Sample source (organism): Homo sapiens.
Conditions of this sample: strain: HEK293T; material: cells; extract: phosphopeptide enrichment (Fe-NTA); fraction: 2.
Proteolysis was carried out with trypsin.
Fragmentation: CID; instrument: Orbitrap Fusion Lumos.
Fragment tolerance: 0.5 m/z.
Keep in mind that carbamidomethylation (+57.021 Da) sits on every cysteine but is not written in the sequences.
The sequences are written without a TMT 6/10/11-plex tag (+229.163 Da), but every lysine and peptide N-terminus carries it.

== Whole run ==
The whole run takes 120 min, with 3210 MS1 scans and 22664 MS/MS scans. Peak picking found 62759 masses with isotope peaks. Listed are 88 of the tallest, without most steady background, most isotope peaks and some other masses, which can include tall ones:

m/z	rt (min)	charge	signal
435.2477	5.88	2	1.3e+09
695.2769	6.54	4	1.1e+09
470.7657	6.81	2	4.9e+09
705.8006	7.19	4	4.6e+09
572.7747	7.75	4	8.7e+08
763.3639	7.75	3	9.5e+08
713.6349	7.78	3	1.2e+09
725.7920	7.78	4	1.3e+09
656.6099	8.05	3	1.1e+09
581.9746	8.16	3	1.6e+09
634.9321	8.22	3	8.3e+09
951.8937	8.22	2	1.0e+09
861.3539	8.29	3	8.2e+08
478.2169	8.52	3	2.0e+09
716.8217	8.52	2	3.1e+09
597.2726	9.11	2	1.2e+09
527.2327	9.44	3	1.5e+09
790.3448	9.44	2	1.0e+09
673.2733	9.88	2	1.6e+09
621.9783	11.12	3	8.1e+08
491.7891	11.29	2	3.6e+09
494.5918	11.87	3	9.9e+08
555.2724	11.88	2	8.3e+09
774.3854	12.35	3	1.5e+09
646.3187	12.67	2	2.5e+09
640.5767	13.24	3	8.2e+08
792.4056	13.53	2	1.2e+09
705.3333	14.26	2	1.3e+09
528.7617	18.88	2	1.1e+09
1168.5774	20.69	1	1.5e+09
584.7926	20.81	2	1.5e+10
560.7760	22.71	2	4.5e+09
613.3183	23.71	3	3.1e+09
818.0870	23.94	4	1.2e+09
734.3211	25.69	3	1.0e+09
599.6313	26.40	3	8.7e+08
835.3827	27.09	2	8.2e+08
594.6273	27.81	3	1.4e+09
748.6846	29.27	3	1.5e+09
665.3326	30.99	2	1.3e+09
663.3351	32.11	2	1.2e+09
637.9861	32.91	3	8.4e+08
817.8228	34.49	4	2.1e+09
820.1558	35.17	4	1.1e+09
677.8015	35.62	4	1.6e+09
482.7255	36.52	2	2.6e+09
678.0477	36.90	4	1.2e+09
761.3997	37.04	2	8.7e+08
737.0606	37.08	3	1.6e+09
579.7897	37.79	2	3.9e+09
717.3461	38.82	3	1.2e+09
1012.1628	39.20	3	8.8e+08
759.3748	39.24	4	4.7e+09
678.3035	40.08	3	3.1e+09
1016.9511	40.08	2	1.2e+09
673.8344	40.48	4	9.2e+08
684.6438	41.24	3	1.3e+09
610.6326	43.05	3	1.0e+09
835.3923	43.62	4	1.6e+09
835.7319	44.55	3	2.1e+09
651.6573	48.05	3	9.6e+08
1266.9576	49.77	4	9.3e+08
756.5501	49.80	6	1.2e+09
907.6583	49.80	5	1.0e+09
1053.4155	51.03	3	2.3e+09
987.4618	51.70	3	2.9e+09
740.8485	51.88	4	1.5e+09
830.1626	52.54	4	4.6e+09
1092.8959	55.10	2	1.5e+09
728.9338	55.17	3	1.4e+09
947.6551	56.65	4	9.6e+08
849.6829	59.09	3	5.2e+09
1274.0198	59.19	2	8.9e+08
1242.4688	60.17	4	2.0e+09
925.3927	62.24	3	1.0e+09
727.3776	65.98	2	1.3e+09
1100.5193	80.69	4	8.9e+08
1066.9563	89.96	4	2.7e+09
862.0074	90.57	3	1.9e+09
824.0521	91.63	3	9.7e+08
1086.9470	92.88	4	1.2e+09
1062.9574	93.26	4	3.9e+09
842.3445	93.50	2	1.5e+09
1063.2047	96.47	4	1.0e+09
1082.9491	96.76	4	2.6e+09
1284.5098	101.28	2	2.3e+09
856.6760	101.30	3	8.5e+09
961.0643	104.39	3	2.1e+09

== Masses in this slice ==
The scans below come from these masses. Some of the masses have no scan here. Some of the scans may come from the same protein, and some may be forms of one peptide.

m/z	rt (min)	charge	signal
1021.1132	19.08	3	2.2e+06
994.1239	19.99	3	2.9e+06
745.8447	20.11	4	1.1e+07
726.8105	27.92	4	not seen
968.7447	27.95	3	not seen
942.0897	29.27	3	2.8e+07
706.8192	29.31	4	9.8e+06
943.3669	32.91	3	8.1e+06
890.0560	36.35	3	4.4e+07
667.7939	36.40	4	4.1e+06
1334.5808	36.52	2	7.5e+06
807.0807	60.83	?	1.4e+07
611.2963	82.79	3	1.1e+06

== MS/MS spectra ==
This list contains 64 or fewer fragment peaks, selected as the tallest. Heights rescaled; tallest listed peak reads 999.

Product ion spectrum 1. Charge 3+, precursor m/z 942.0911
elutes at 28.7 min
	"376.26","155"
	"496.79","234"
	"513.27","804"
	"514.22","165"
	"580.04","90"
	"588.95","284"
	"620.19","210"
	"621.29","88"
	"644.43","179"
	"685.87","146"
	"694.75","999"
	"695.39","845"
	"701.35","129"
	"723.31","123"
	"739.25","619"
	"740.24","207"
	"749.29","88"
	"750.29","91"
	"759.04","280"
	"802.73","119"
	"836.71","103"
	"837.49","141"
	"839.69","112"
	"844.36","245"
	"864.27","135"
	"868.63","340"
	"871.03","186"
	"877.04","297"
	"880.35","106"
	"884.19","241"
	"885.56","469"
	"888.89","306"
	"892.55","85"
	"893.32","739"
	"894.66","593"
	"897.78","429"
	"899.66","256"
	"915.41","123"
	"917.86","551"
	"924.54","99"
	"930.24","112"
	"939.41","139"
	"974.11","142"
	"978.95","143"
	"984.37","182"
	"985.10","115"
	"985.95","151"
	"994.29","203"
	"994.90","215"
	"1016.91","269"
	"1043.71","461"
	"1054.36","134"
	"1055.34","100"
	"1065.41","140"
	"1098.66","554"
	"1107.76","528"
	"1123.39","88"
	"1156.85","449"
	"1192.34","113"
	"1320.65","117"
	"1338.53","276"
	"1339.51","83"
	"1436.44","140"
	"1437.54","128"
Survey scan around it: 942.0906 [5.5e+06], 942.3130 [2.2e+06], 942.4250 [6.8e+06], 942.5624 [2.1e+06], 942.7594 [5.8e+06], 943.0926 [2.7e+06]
Fragment ions:
513.27: y5
739.25: y7 +PE
939.41: y9 +AE
1054.36: y10 +D
1436.44: y14
644.43: b3 +REE
701.35: b4 +G
496.79: b7++ +PPP
588.95: b9++ +PS
694.75: b11++ +PD
723.31: b12++ +G
759.04: b13++ +A
802.73: b14++ +S
978.95: b17++ +S(ph)DA
1043.71: b18++ +E
1156.85: b20++ +PE
1123.39: y11-H3PO4
1338.53: y14-H3PO4
877.04: b15-H2O++
894.66: b16-H3PO4++
930.24: b17-H3PO4++
1107.76: b20-H3PO4++
868.63: y17++ or y8
514.22: y5 iso1
740.24: y7 iso1
1055.34: y10 iso1
1339.51: y14-H3PO4 iso1
1437.54: y14 iso1
Best match: REEGPPPPSPDGASS(ph)DAEPEPPSGR
Estimated confidence: 85%
Close rivals: REEGPPPPSPDGAS(ph)SDAEPEPPSGR (15%)
These differ only in where the modification sits.
Protein: Structural maintenance of chromosomes protein 4 (SMC4, Q9NTJ3)

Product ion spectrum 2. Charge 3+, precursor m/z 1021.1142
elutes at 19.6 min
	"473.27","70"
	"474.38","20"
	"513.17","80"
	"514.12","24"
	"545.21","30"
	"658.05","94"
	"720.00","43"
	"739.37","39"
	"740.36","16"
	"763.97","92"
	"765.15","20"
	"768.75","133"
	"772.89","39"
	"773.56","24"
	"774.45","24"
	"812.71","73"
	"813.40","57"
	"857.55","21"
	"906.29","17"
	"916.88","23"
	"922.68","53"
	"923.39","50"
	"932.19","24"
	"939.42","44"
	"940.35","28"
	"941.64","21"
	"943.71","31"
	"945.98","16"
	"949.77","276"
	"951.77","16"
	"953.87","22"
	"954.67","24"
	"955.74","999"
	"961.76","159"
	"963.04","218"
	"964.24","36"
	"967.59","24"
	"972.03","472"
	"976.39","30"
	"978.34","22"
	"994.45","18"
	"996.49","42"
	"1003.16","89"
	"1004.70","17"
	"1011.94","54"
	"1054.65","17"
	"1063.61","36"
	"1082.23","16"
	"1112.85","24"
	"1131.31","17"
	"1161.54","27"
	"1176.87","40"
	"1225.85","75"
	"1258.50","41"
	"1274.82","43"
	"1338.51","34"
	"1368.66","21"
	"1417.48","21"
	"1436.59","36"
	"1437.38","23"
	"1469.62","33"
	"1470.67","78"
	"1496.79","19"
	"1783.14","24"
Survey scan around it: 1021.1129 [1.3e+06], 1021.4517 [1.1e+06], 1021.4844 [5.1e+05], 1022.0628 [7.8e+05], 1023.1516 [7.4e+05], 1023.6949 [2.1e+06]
Fragment ions:
513.17: y5
739.37: y7 +PE
939.42: y9 +AE
1436.59: y14
857.55: b5
963.04: b25+++
658.05: b10-H3PO4++
763.97: b12-H3PO4++
1112.85: b19-H3PO4++
768.75: b19-H2O+++
1225.85: b21-H3PO4++
514.12: y5 iso1
740.36: y7 iso1
940.35: y9 iso1
Best match: RREEGPPPPS(ph)PDGASS(ph)DAEPEPPSGR as its M+1 isotope
Estimated confidence: 50%
Close rivals: RREEGPPPPS(ph)PDGAS(ph)SDAEPEPPSGR as its M+1 isotope (40%)
These differ only in where the modification sits.
Protein: Structural maintenance of chromosomes protein 4 (SMC4, Q9NTJ3)

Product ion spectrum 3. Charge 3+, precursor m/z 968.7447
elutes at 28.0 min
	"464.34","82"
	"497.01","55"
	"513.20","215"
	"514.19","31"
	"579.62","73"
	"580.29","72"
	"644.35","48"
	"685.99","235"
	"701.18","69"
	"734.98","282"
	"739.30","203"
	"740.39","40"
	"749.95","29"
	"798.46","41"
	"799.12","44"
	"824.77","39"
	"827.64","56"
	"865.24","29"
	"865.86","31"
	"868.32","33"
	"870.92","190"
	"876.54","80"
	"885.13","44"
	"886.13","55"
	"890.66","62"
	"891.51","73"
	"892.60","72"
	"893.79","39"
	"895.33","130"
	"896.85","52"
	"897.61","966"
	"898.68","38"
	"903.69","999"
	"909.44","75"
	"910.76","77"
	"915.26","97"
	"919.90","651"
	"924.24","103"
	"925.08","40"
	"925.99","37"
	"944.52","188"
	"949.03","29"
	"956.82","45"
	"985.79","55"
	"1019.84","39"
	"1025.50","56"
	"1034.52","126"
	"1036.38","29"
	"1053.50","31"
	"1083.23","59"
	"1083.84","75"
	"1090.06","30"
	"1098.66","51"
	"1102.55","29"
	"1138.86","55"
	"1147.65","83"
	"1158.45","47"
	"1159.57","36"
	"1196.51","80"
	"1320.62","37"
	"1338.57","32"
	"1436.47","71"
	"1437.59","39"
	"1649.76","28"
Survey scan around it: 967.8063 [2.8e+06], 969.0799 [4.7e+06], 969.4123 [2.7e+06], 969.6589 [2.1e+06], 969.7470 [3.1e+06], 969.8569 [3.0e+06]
Compared with scan 1, this peptide measures about 79.96 Da heavier. Shared peaks include scan 1's b3, b4, y5, y7 and y14. Shifted by that mass, divided by the ion's charge: scan 1's b11++ to 734.98.
Fragment ions:
513.20: y5
739.30: y7 +PE
868.32: y8 +E
1436.47: y14
824.77: y16++ +PD
1102.55: y21++
644.35: b3 +REE
701.18: b4 +G
798.46: b5 +P
895.33: b6 +P
734.98: b11++
1036.38: y10-H2O
1338.57: y14-H3PO4
1053.50: y21-H3PO4++
1158.45: b9-H3PO4
685.99: b11-H3PO4++
749.95: b13-H3PO4++
1034.52: b18-H3PO4++
1147.65: b20-H3PO4++
514.19: y5 iso1
740.39: y7 iso1
1159.57: b9-H3PO4 iso1
1437.59: y14 iso1
Best match: REEGPPPPS(ph)PDGASS(ph)DAEPEPPSGR
Estimated confidence: 75%
Close rivals: REEGPPPPS(ph)PDGAS(ph)SDAEPEPPSGR (25%)
These differ only in where the modification sits.
Protein: Structural maintenance of chromosomes protein 4 (SMC4, Q9NTJ3)

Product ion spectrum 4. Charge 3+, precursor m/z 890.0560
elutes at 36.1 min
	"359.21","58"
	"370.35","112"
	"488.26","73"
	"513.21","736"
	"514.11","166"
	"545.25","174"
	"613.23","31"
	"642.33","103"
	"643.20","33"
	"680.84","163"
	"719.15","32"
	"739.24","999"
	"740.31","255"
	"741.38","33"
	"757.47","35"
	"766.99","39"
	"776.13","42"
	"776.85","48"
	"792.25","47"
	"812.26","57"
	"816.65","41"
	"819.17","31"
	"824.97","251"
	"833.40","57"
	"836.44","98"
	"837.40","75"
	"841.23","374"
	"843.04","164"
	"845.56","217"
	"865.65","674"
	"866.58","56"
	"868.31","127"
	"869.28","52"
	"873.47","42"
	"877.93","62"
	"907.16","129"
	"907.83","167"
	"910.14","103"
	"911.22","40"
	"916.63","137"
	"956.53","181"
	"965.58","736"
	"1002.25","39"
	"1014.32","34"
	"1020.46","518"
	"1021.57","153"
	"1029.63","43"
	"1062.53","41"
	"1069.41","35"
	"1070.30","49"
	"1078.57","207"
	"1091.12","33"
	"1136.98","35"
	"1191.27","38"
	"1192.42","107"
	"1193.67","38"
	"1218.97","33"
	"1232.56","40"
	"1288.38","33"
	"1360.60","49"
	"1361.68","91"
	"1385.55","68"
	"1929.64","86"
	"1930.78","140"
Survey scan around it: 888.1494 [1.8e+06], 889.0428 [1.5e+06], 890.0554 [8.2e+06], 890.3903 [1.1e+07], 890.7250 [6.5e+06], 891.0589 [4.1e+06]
Relative to scan 1, the neutral mass is about 156.11 Da lighter. Shared peaks include scan 1's y5. Moved by the same mass, divided by the ion's charge: scan 1's b3 to 488.26 (b2 here), b4 to 545.25 (b3 here), b13++ to 680.84 (b12++ here), b20++ to 1078.57 (b19++ here).
Fragment ions:
513.21: y5
824.97: y16++
1062.53: y21++
1091.12: y22++ +G
359.21: b1 +E
488.26: b2 +E
545.25: b3 +G
836.44: b6 +PPP
1020.46: b8 +PS
1232.56: b10 +PD
1360.60: b12 +GA
680.84: b12++
865.65: b15++ +SS(ph)D
1078.57: b19++
1218.97: b22++ +PPS
907.83: y18-H2O++
1029.63: b19-H3PO4++
1069.41: b19-H2O++
370.35: y7++ or b5++
642.33: y6 or b4
739.24: y7 or b5
868.31: y8 or y17++
956.53: b17-H2O++ or y19-H2O++
965.58: y19++ or b17++
1929.64: y19 or b17
514.11: y5 iso1
1021.57: b8 iso1
Best match: EEGPPPPSPDGASS(ph)DAEPEPPSGR
Estimated confidence: 60%
Close rivals: EEGPPPPSPDGAS(ph)SDAEPEPPSGR (40%)
These differ only in where the modification sits.
Protein: Structural maintenance of chromosomes protein 4 (SMC4, Q9NTJ3)

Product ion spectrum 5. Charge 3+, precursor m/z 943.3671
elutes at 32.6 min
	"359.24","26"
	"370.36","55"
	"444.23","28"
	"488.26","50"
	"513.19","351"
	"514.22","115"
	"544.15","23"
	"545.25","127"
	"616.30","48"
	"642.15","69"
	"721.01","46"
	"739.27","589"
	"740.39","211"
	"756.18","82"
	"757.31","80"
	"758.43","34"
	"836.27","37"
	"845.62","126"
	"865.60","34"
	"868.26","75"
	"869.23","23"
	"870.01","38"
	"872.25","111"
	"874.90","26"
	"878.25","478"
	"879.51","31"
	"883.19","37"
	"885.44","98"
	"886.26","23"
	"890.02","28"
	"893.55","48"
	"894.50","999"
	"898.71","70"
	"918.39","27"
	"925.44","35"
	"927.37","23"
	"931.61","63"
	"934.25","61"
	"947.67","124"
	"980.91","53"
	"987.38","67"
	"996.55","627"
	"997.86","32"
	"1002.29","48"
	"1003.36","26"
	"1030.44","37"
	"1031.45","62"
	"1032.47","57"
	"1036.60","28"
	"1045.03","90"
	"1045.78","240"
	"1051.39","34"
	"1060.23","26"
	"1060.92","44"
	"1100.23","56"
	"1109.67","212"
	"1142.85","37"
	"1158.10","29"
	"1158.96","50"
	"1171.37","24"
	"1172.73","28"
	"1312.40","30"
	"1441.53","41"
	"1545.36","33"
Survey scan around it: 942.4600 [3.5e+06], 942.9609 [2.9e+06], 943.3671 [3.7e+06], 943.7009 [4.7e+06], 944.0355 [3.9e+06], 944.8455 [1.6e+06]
Fragment ions:
513.19: y5
868.26: y8 +EPE
359.24: b1 +E
488.26: b2 +E
545.25: b3 +G
836.27: b6 +PPP
1312.40: b10
980.91: b16++
947.67: y18-H3PO4++
1002.29: b8-H3PO4
1109.67: b19-H3PO4++
739.27: y7 or b5
1045.78: y19++ or b17++
514.22: y5 iso1
869.23: y8 iso1
1003.36: b8-H3PO4 iso1
Best match: EEGPPPPS(ph)PDGAS(ph)S(ph)DAEPEPPSGR
Estimated confidence: 80%
Close rivals: something else (20%)
Protein: Structural maintenance of chromosomes protein 4 (SMC4, Q9NTJ3), if the peptide is right

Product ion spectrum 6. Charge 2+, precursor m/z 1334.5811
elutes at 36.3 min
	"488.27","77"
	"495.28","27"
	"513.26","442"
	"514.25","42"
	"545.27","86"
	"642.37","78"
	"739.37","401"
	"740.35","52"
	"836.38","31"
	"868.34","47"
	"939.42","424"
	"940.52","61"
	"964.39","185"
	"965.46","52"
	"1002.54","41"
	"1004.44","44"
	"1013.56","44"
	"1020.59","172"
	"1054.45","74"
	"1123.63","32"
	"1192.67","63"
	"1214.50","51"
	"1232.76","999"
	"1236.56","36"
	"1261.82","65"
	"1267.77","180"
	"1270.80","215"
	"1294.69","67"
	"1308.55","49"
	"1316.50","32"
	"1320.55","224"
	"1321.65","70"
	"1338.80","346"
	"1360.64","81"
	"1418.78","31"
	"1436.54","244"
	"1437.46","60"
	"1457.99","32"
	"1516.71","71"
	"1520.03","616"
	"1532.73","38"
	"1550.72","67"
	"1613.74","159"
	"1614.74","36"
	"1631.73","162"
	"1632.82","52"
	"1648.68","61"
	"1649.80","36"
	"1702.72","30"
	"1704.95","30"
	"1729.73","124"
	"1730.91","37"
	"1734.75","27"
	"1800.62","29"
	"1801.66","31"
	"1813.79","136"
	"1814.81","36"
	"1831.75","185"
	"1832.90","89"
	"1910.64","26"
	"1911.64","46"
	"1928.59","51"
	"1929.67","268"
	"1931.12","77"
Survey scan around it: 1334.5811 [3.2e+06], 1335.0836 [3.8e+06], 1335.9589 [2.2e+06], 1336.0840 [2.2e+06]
Compared with scan 1, this peptide measures about 156.10 Da lighter. Shared peaks include that scan's y5, y9, y10 and y14. Shifted by that mass: that scan's b3 to 488.27 (b2 here), b4 to 545.27 (b3 here).
Fragment ions:
513.26: y5
939.42: y9
1054.45: y10 +D
1308.55: y12 +SS(ph)
1436.54: y14 +GA
1648.68: y16 +PD
488.27: b2 +EE
545.27: b3 +G
836.38: b6 +PPP
1020.59: b8 +PS
1232.76: b10 +PD
1360.64: b12 +GA
1729.73: b15 +SS(ph)D
1800.62: b16 +A
495.28: y5-H2O
1123.63: y11-H3PO4
1550.72: y16-H3PO4
1734.75: y18-H3PO4
1013.56: y21-H3PO4++
1002.54: b8-H2O
1214.50: b10-H2O
1516.71: b14-H3PO4
1631.73: b15-H3PO4
1702.72: b16-H3PO4
739.37: y7 or b5
1831.75: y19-H3PO4 or b17-H3PO4
1929.67: y19 or b17
514.25: y5 iso1
940.52: y9 iso1
1437.46: y14 iso1
1632.82: b15-H3PO4 iso1
1649.80: y16 iso1
1730.91: b15 iso1
1801.66: b16 iso1
Best match: EEGPPPPSPDGASS(ph)DAEPEPPSGR
Estimated confidence: 60%
Close rivals: EEGPPPPSPDGAS(ph)SDAEPEPPSGR (40%)
These differ only in where the modification sits.
Protein: Structural maintenance of chromosomes protein 4 (SMC4, Q9NTJ3)

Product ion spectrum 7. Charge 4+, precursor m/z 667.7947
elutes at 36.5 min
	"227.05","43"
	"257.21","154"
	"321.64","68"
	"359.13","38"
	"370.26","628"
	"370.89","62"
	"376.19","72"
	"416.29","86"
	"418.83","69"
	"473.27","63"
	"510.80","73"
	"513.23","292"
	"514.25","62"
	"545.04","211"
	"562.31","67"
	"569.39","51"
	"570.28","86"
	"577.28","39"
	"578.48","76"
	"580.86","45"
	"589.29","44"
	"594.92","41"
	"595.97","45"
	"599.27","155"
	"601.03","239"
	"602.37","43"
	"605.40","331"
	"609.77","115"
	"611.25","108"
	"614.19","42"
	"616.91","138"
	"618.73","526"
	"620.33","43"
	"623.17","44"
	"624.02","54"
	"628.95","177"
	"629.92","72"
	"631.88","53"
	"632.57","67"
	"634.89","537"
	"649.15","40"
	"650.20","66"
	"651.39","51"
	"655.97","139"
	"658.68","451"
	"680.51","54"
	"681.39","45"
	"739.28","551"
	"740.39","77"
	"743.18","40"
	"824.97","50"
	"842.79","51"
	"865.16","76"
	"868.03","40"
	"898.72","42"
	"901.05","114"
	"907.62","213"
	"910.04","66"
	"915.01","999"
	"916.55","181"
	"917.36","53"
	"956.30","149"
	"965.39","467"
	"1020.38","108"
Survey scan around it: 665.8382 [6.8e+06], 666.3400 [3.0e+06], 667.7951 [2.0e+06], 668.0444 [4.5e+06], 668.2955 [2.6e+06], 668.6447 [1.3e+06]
Compared with scan 1, the neutral mass is about 156.10 Da lighter. Shared peaks include that scan's y5. Shifted by that mass, divided by the ion's charge: scan 1's b11++ to 616.91 (b10++ here), b17++ to 901.05 (b16++ here).
Fragment ions:
416.29: y4
513.23: y5 +P
257.21: y5++
611.25: y11++
824.97: y16++
359.13: b1 +E
1020.38: b8
616.91: b10++ +PD
901.05: b16++
562.31: y11-H3PO4++
370.26: y7++ or b5++
739.28: y7 or b5
916.55: b17-H3PO4++ or y19-H3PO4++
956.30: b17-H2O++ or y19-H2O++
965.39: y19++ or b17++
514.25: y5 iso1
Best match: EEGPPPPSPDGASS(ph)DAEPEPPSGR
Estimated confidence: 75%
Close rivals: EEGPPPPSPDGAS(ph)SDAEPEPPSGR (20%)
These differ only in where the modification sits.
Protein: Structural maintenance of chromosomes protein 4 (SMC4, Q9NTJ3)

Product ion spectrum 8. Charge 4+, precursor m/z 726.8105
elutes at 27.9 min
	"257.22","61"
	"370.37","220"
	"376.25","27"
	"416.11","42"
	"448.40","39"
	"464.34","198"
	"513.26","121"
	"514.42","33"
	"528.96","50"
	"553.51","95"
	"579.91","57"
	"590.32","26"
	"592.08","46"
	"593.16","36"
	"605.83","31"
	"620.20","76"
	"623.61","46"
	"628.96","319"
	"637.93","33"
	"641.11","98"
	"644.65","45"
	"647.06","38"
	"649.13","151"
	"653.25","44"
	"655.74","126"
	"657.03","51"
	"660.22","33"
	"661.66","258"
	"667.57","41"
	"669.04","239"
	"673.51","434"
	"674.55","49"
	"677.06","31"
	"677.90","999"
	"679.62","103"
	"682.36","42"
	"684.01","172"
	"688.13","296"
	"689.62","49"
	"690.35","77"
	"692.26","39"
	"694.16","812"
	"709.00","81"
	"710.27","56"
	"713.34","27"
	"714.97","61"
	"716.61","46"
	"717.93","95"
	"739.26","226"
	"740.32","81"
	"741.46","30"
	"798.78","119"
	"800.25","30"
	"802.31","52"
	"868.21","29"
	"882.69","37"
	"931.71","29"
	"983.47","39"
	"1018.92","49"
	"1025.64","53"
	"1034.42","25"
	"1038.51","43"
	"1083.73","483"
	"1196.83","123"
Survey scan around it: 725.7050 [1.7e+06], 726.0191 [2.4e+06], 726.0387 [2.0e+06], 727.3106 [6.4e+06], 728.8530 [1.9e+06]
Fragment ions:
416.11: y4
513.26: y5 +P
739.26: y7 +PE
370.37: y7++
690.35: y13++
448.40: b6++
628.96: b9++ +PPS(ph)
798.78: b13++
983.47: b16++ +SS(ph)D
1018.92: b17++ +A
1083.73: b18++ +E
1196.83: b20++ +PE
605.83: y12-H3PO4++
579.91: b9-H3PO4++
1034.42: b18-H3PO4++
514.42: y5 iso1
740.32: y7 iso1
Best match: REEGPPPPS(ph)PDGASS(ph)DAEPEPPSGR
Estimated confidence: 50%
Close rivals: REEGPPPPS(ph)PDGAS(ph)SDAEPEPPSGR (50%)
These differ only in where the modification sits.
Protein: Structural maintenance of chromosomes protein 4 (SMC4, Q9NTJ3)

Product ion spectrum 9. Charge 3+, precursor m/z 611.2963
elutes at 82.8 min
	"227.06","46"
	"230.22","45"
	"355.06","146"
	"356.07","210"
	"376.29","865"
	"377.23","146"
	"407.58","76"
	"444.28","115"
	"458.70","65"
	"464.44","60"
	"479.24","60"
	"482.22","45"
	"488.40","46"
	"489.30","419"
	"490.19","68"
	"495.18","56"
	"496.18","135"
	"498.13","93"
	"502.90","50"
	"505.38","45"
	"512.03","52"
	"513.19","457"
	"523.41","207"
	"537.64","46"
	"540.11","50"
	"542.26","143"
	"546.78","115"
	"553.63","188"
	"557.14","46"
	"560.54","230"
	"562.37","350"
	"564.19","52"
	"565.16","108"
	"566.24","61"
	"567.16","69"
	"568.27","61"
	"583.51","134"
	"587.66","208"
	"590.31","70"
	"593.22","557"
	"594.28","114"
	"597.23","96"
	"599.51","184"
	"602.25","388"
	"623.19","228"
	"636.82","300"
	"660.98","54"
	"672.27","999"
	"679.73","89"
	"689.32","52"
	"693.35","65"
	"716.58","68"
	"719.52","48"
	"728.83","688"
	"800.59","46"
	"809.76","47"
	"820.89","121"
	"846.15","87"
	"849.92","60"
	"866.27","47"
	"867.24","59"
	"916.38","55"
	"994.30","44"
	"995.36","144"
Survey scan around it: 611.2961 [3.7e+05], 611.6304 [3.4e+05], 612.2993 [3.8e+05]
Fragment ions:
376.29: y1 +K
489.30: y2 +L
560.54: y3 +A
716.58: b4
636.82: b8++
672.27: b9++ +A
728.83: b10++ +L
523.41: b7-H3PO4++
587.66: b8-H3PO4++ or b3
623.19: b9-H3PO4++ or y8++
377.23: y1 iso1
490.19: y2 iso1
Best match: DLEES(ph)MEEALK
Estimated confidence: 98%
Protein: AT-rich interactive domain-containing protein 4A (ARID4A, P29374)

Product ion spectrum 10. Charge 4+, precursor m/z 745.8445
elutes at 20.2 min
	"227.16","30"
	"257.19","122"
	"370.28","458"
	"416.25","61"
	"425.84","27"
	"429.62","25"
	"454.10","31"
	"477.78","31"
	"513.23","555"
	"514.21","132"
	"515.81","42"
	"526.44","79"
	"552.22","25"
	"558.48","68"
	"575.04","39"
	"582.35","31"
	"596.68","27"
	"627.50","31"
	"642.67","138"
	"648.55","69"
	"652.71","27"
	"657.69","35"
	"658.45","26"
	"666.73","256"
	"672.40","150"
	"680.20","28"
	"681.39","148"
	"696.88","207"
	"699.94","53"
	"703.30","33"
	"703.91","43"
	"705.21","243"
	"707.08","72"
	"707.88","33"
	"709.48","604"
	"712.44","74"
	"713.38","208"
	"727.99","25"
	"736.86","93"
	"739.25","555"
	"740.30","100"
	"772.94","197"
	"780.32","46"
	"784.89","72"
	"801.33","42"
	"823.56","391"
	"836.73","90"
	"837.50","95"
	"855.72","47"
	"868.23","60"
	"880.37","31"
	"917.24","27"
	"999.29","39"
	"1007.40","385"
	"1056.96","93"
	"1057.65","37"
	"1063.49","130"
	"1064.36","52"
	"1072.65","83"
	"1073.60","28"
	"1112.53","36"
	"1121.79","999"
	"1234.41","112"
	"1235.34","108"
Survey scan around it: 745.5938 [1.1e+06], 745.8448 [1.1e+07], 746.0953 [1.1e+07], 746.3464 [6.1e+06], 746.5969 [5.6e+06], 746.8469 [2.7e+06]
Compared with scan 1, this peptide measures about 156.10 Da heavier. Recurring here: scan 1's y5 and y7. Shifted by that mass, divided by the ion's charge: that scan's b9++ to 666.73 (b10++ here), b11++ to 772.94 (b12++ here), b12++ to 801.33 (b13++ here), b13++ to 836.73 (b14++ here), b14++ to 880.37 (b15++ here).
Fragment ions:
416.25: y4
513.23: y5 +P
257.19: y5++
739.25: y7 +PE
370.28: y7++
477.78: b6++
526.44: b7++ +P
666.73: b10++ +PPS
772.94: b12++ +PD
801.33: b13++ +G
836.73: b14++ +A
880.37: b15++ +S
1056.96: b18++ +S(ph)DA
705.21: b18+++
1121.79: b19++ +E
823.56: b21+++ +PE
672.40: b18-H3PO4+++
1072.65: b19-H3PO4++
681.39: y13-H2O++ or b17+++
1234.41: b21++ or b22-H3PO4++
514.21: y5 iso1
740.30: y7 iso1
Best match: RREEGPPPPSPDGASS(ph)DAEPEPPSGR
Estimated confidence: 80%
Close rivals: RREEGPPPPSPDGAS(ph)SDAEPEPPSGR (20%)
These differ only in where the modification sits.
Protein: Structural maintenance of chromosomes protein 4 (SMC4, Q9NTJ3)

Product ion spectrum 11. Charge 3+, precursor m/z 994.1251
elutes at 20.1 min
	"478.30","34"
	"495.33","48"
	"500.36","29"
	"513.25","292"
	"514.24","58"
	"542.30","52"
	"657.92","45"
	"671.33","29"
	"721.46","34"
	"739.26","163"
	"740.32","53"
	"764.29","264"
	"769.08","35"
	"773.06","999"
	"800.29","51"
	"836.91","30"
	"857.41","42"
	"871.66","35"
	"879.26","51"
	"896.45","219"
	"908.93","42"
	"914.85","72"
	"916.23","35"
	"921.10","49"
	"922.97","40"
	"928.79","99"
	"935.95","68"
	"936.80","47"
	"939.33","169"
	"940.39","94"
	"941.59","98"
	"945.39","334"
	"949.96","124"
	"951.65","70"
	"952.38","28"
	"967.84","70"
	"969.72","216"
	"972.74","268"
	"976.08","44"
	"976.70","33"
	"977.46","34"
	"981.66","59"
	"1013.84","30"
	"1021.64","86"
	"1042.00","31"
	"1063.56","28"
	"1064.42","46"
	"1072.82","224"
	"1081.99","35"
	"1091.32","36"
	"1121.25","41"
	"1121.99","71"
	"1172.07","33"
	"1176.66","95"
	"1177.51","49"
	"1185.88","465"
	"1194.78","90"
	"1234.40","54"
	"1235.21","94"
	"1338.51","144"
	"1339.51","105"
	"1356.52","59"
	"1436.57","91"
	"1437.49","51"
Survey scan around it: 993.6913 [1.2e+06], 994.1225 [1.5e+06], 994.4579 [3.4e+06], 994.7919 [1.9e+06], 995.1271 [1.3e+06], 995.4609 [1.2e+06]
Relative to scan 1, this peptide measures about 156.10 Da heavier. The peaks in common include scan 1's y5, y7, y9 and y14. Shifted by that mass, divided by the ion's charge: that scan's b3 to 800.29 (b4 here), b4 to 857.41 (b5 here), b11++ to 773.06 (b12++ here), b13++ to 836.91 (b14++ here).
Fragment ions:
513.25: y5
739.26: y7 +PE
939.33: y9 +AE
1436.57: y14
542.30: b2 +RR
671.33: b3 +E
800.29: b4 +E
857.41: b5 +G
773.06: b12++
836.91: b14++ +GA
1021.64: b17++ +S(ph)SD
1338.51: y14-H3PO4
1042.00: y22-H3PO4++
871.66: b15-H3PO4++
914.85: b16-H3PO4++
972.74: b17-H3PO4++
1072.82: b19-H3PO4++
1185.88: b21-H3PO4++
740.32: y7 iso1
940.39: y9 iso1
1339.51: y14-H3PO4 iso1
1437.49: y14 iso1
Best match: RREEGPPPPSPDGAS(ph)SDAEPEPPSGR
Estimated confidence: 50%
Close rivals: RREEGPPPPSPDGASS(ph)DAEPEPPSGR (40%); RREEGPPPPS(ph)PDGASSDAEPEPPSGR (5%)
These differ only in where the modification sits.
Protein: Structural maintenance of chromosomes protein 4 (SMC4, Q9NTJ3)

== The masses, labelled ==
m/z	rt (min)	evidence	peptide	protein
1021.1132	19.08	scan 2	RREEGPPPPS(ph)PDGASS(ph)DAEPEPPSGR as its M+1 isotope (site uncertain)	SMC4
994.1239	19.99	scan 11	RREEGPPPPSPDGAS(ph)SDAEPEPPSGR (site uncertain)	SMC4
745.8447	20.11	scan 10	RREEGPPPPSPDGASS(ph)DAEPEPPSGR (site uncertain)	SMC4
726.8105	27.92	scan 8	REEGPPPPS(ph)PDGASS(ph)DAEPEPPSGR (site uncertain)	SMC4
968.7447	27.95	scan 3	REEGPPPPS(ph)PDGASS(ph)DAEPEPPSGR (site uncertain)	SMC4
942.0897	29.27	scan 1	REEGPPPPSPDGASS(ph)DAEPEPPSGR (site uncertain)	SMC4
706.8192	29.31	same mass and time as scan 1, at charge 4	REEGPPPPSPDGASS(ph)DAEPEPPSGR (site uncertain)	SMC4
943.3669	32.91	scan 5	EEGPPPPS(ph)PDGAS(ph)S(ph)DAEPEPPSGR (uncertain)	SMC4, if the peptide is right
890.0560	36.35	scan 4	EEGPPPPSPDGASS(ph)DAEPEPPSGR (site uncertain)	SMC4
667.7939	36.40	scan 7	EEGPPPPSPDGASS(ph)DAEPEPPSGR (site uncertain)	SMC4
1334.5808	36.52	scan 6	EEGPPPPSPDGASS(ph)DAEPEPPSGR (site uncertain)	SMC4
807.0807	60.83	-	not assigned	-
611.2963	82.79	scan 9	DLEES(ph)MEEALK	ARID4A

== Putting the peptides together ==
- Scans 1, 2, 3, 4, 6, 7, 8, 10 and 11: 3 peptides of Structural maintenance of chromosomes protein 4 (SMC4, Q9NTJ3). These scans cover residues 13-38 of its 1288 residues. Scan 5 may belong here too.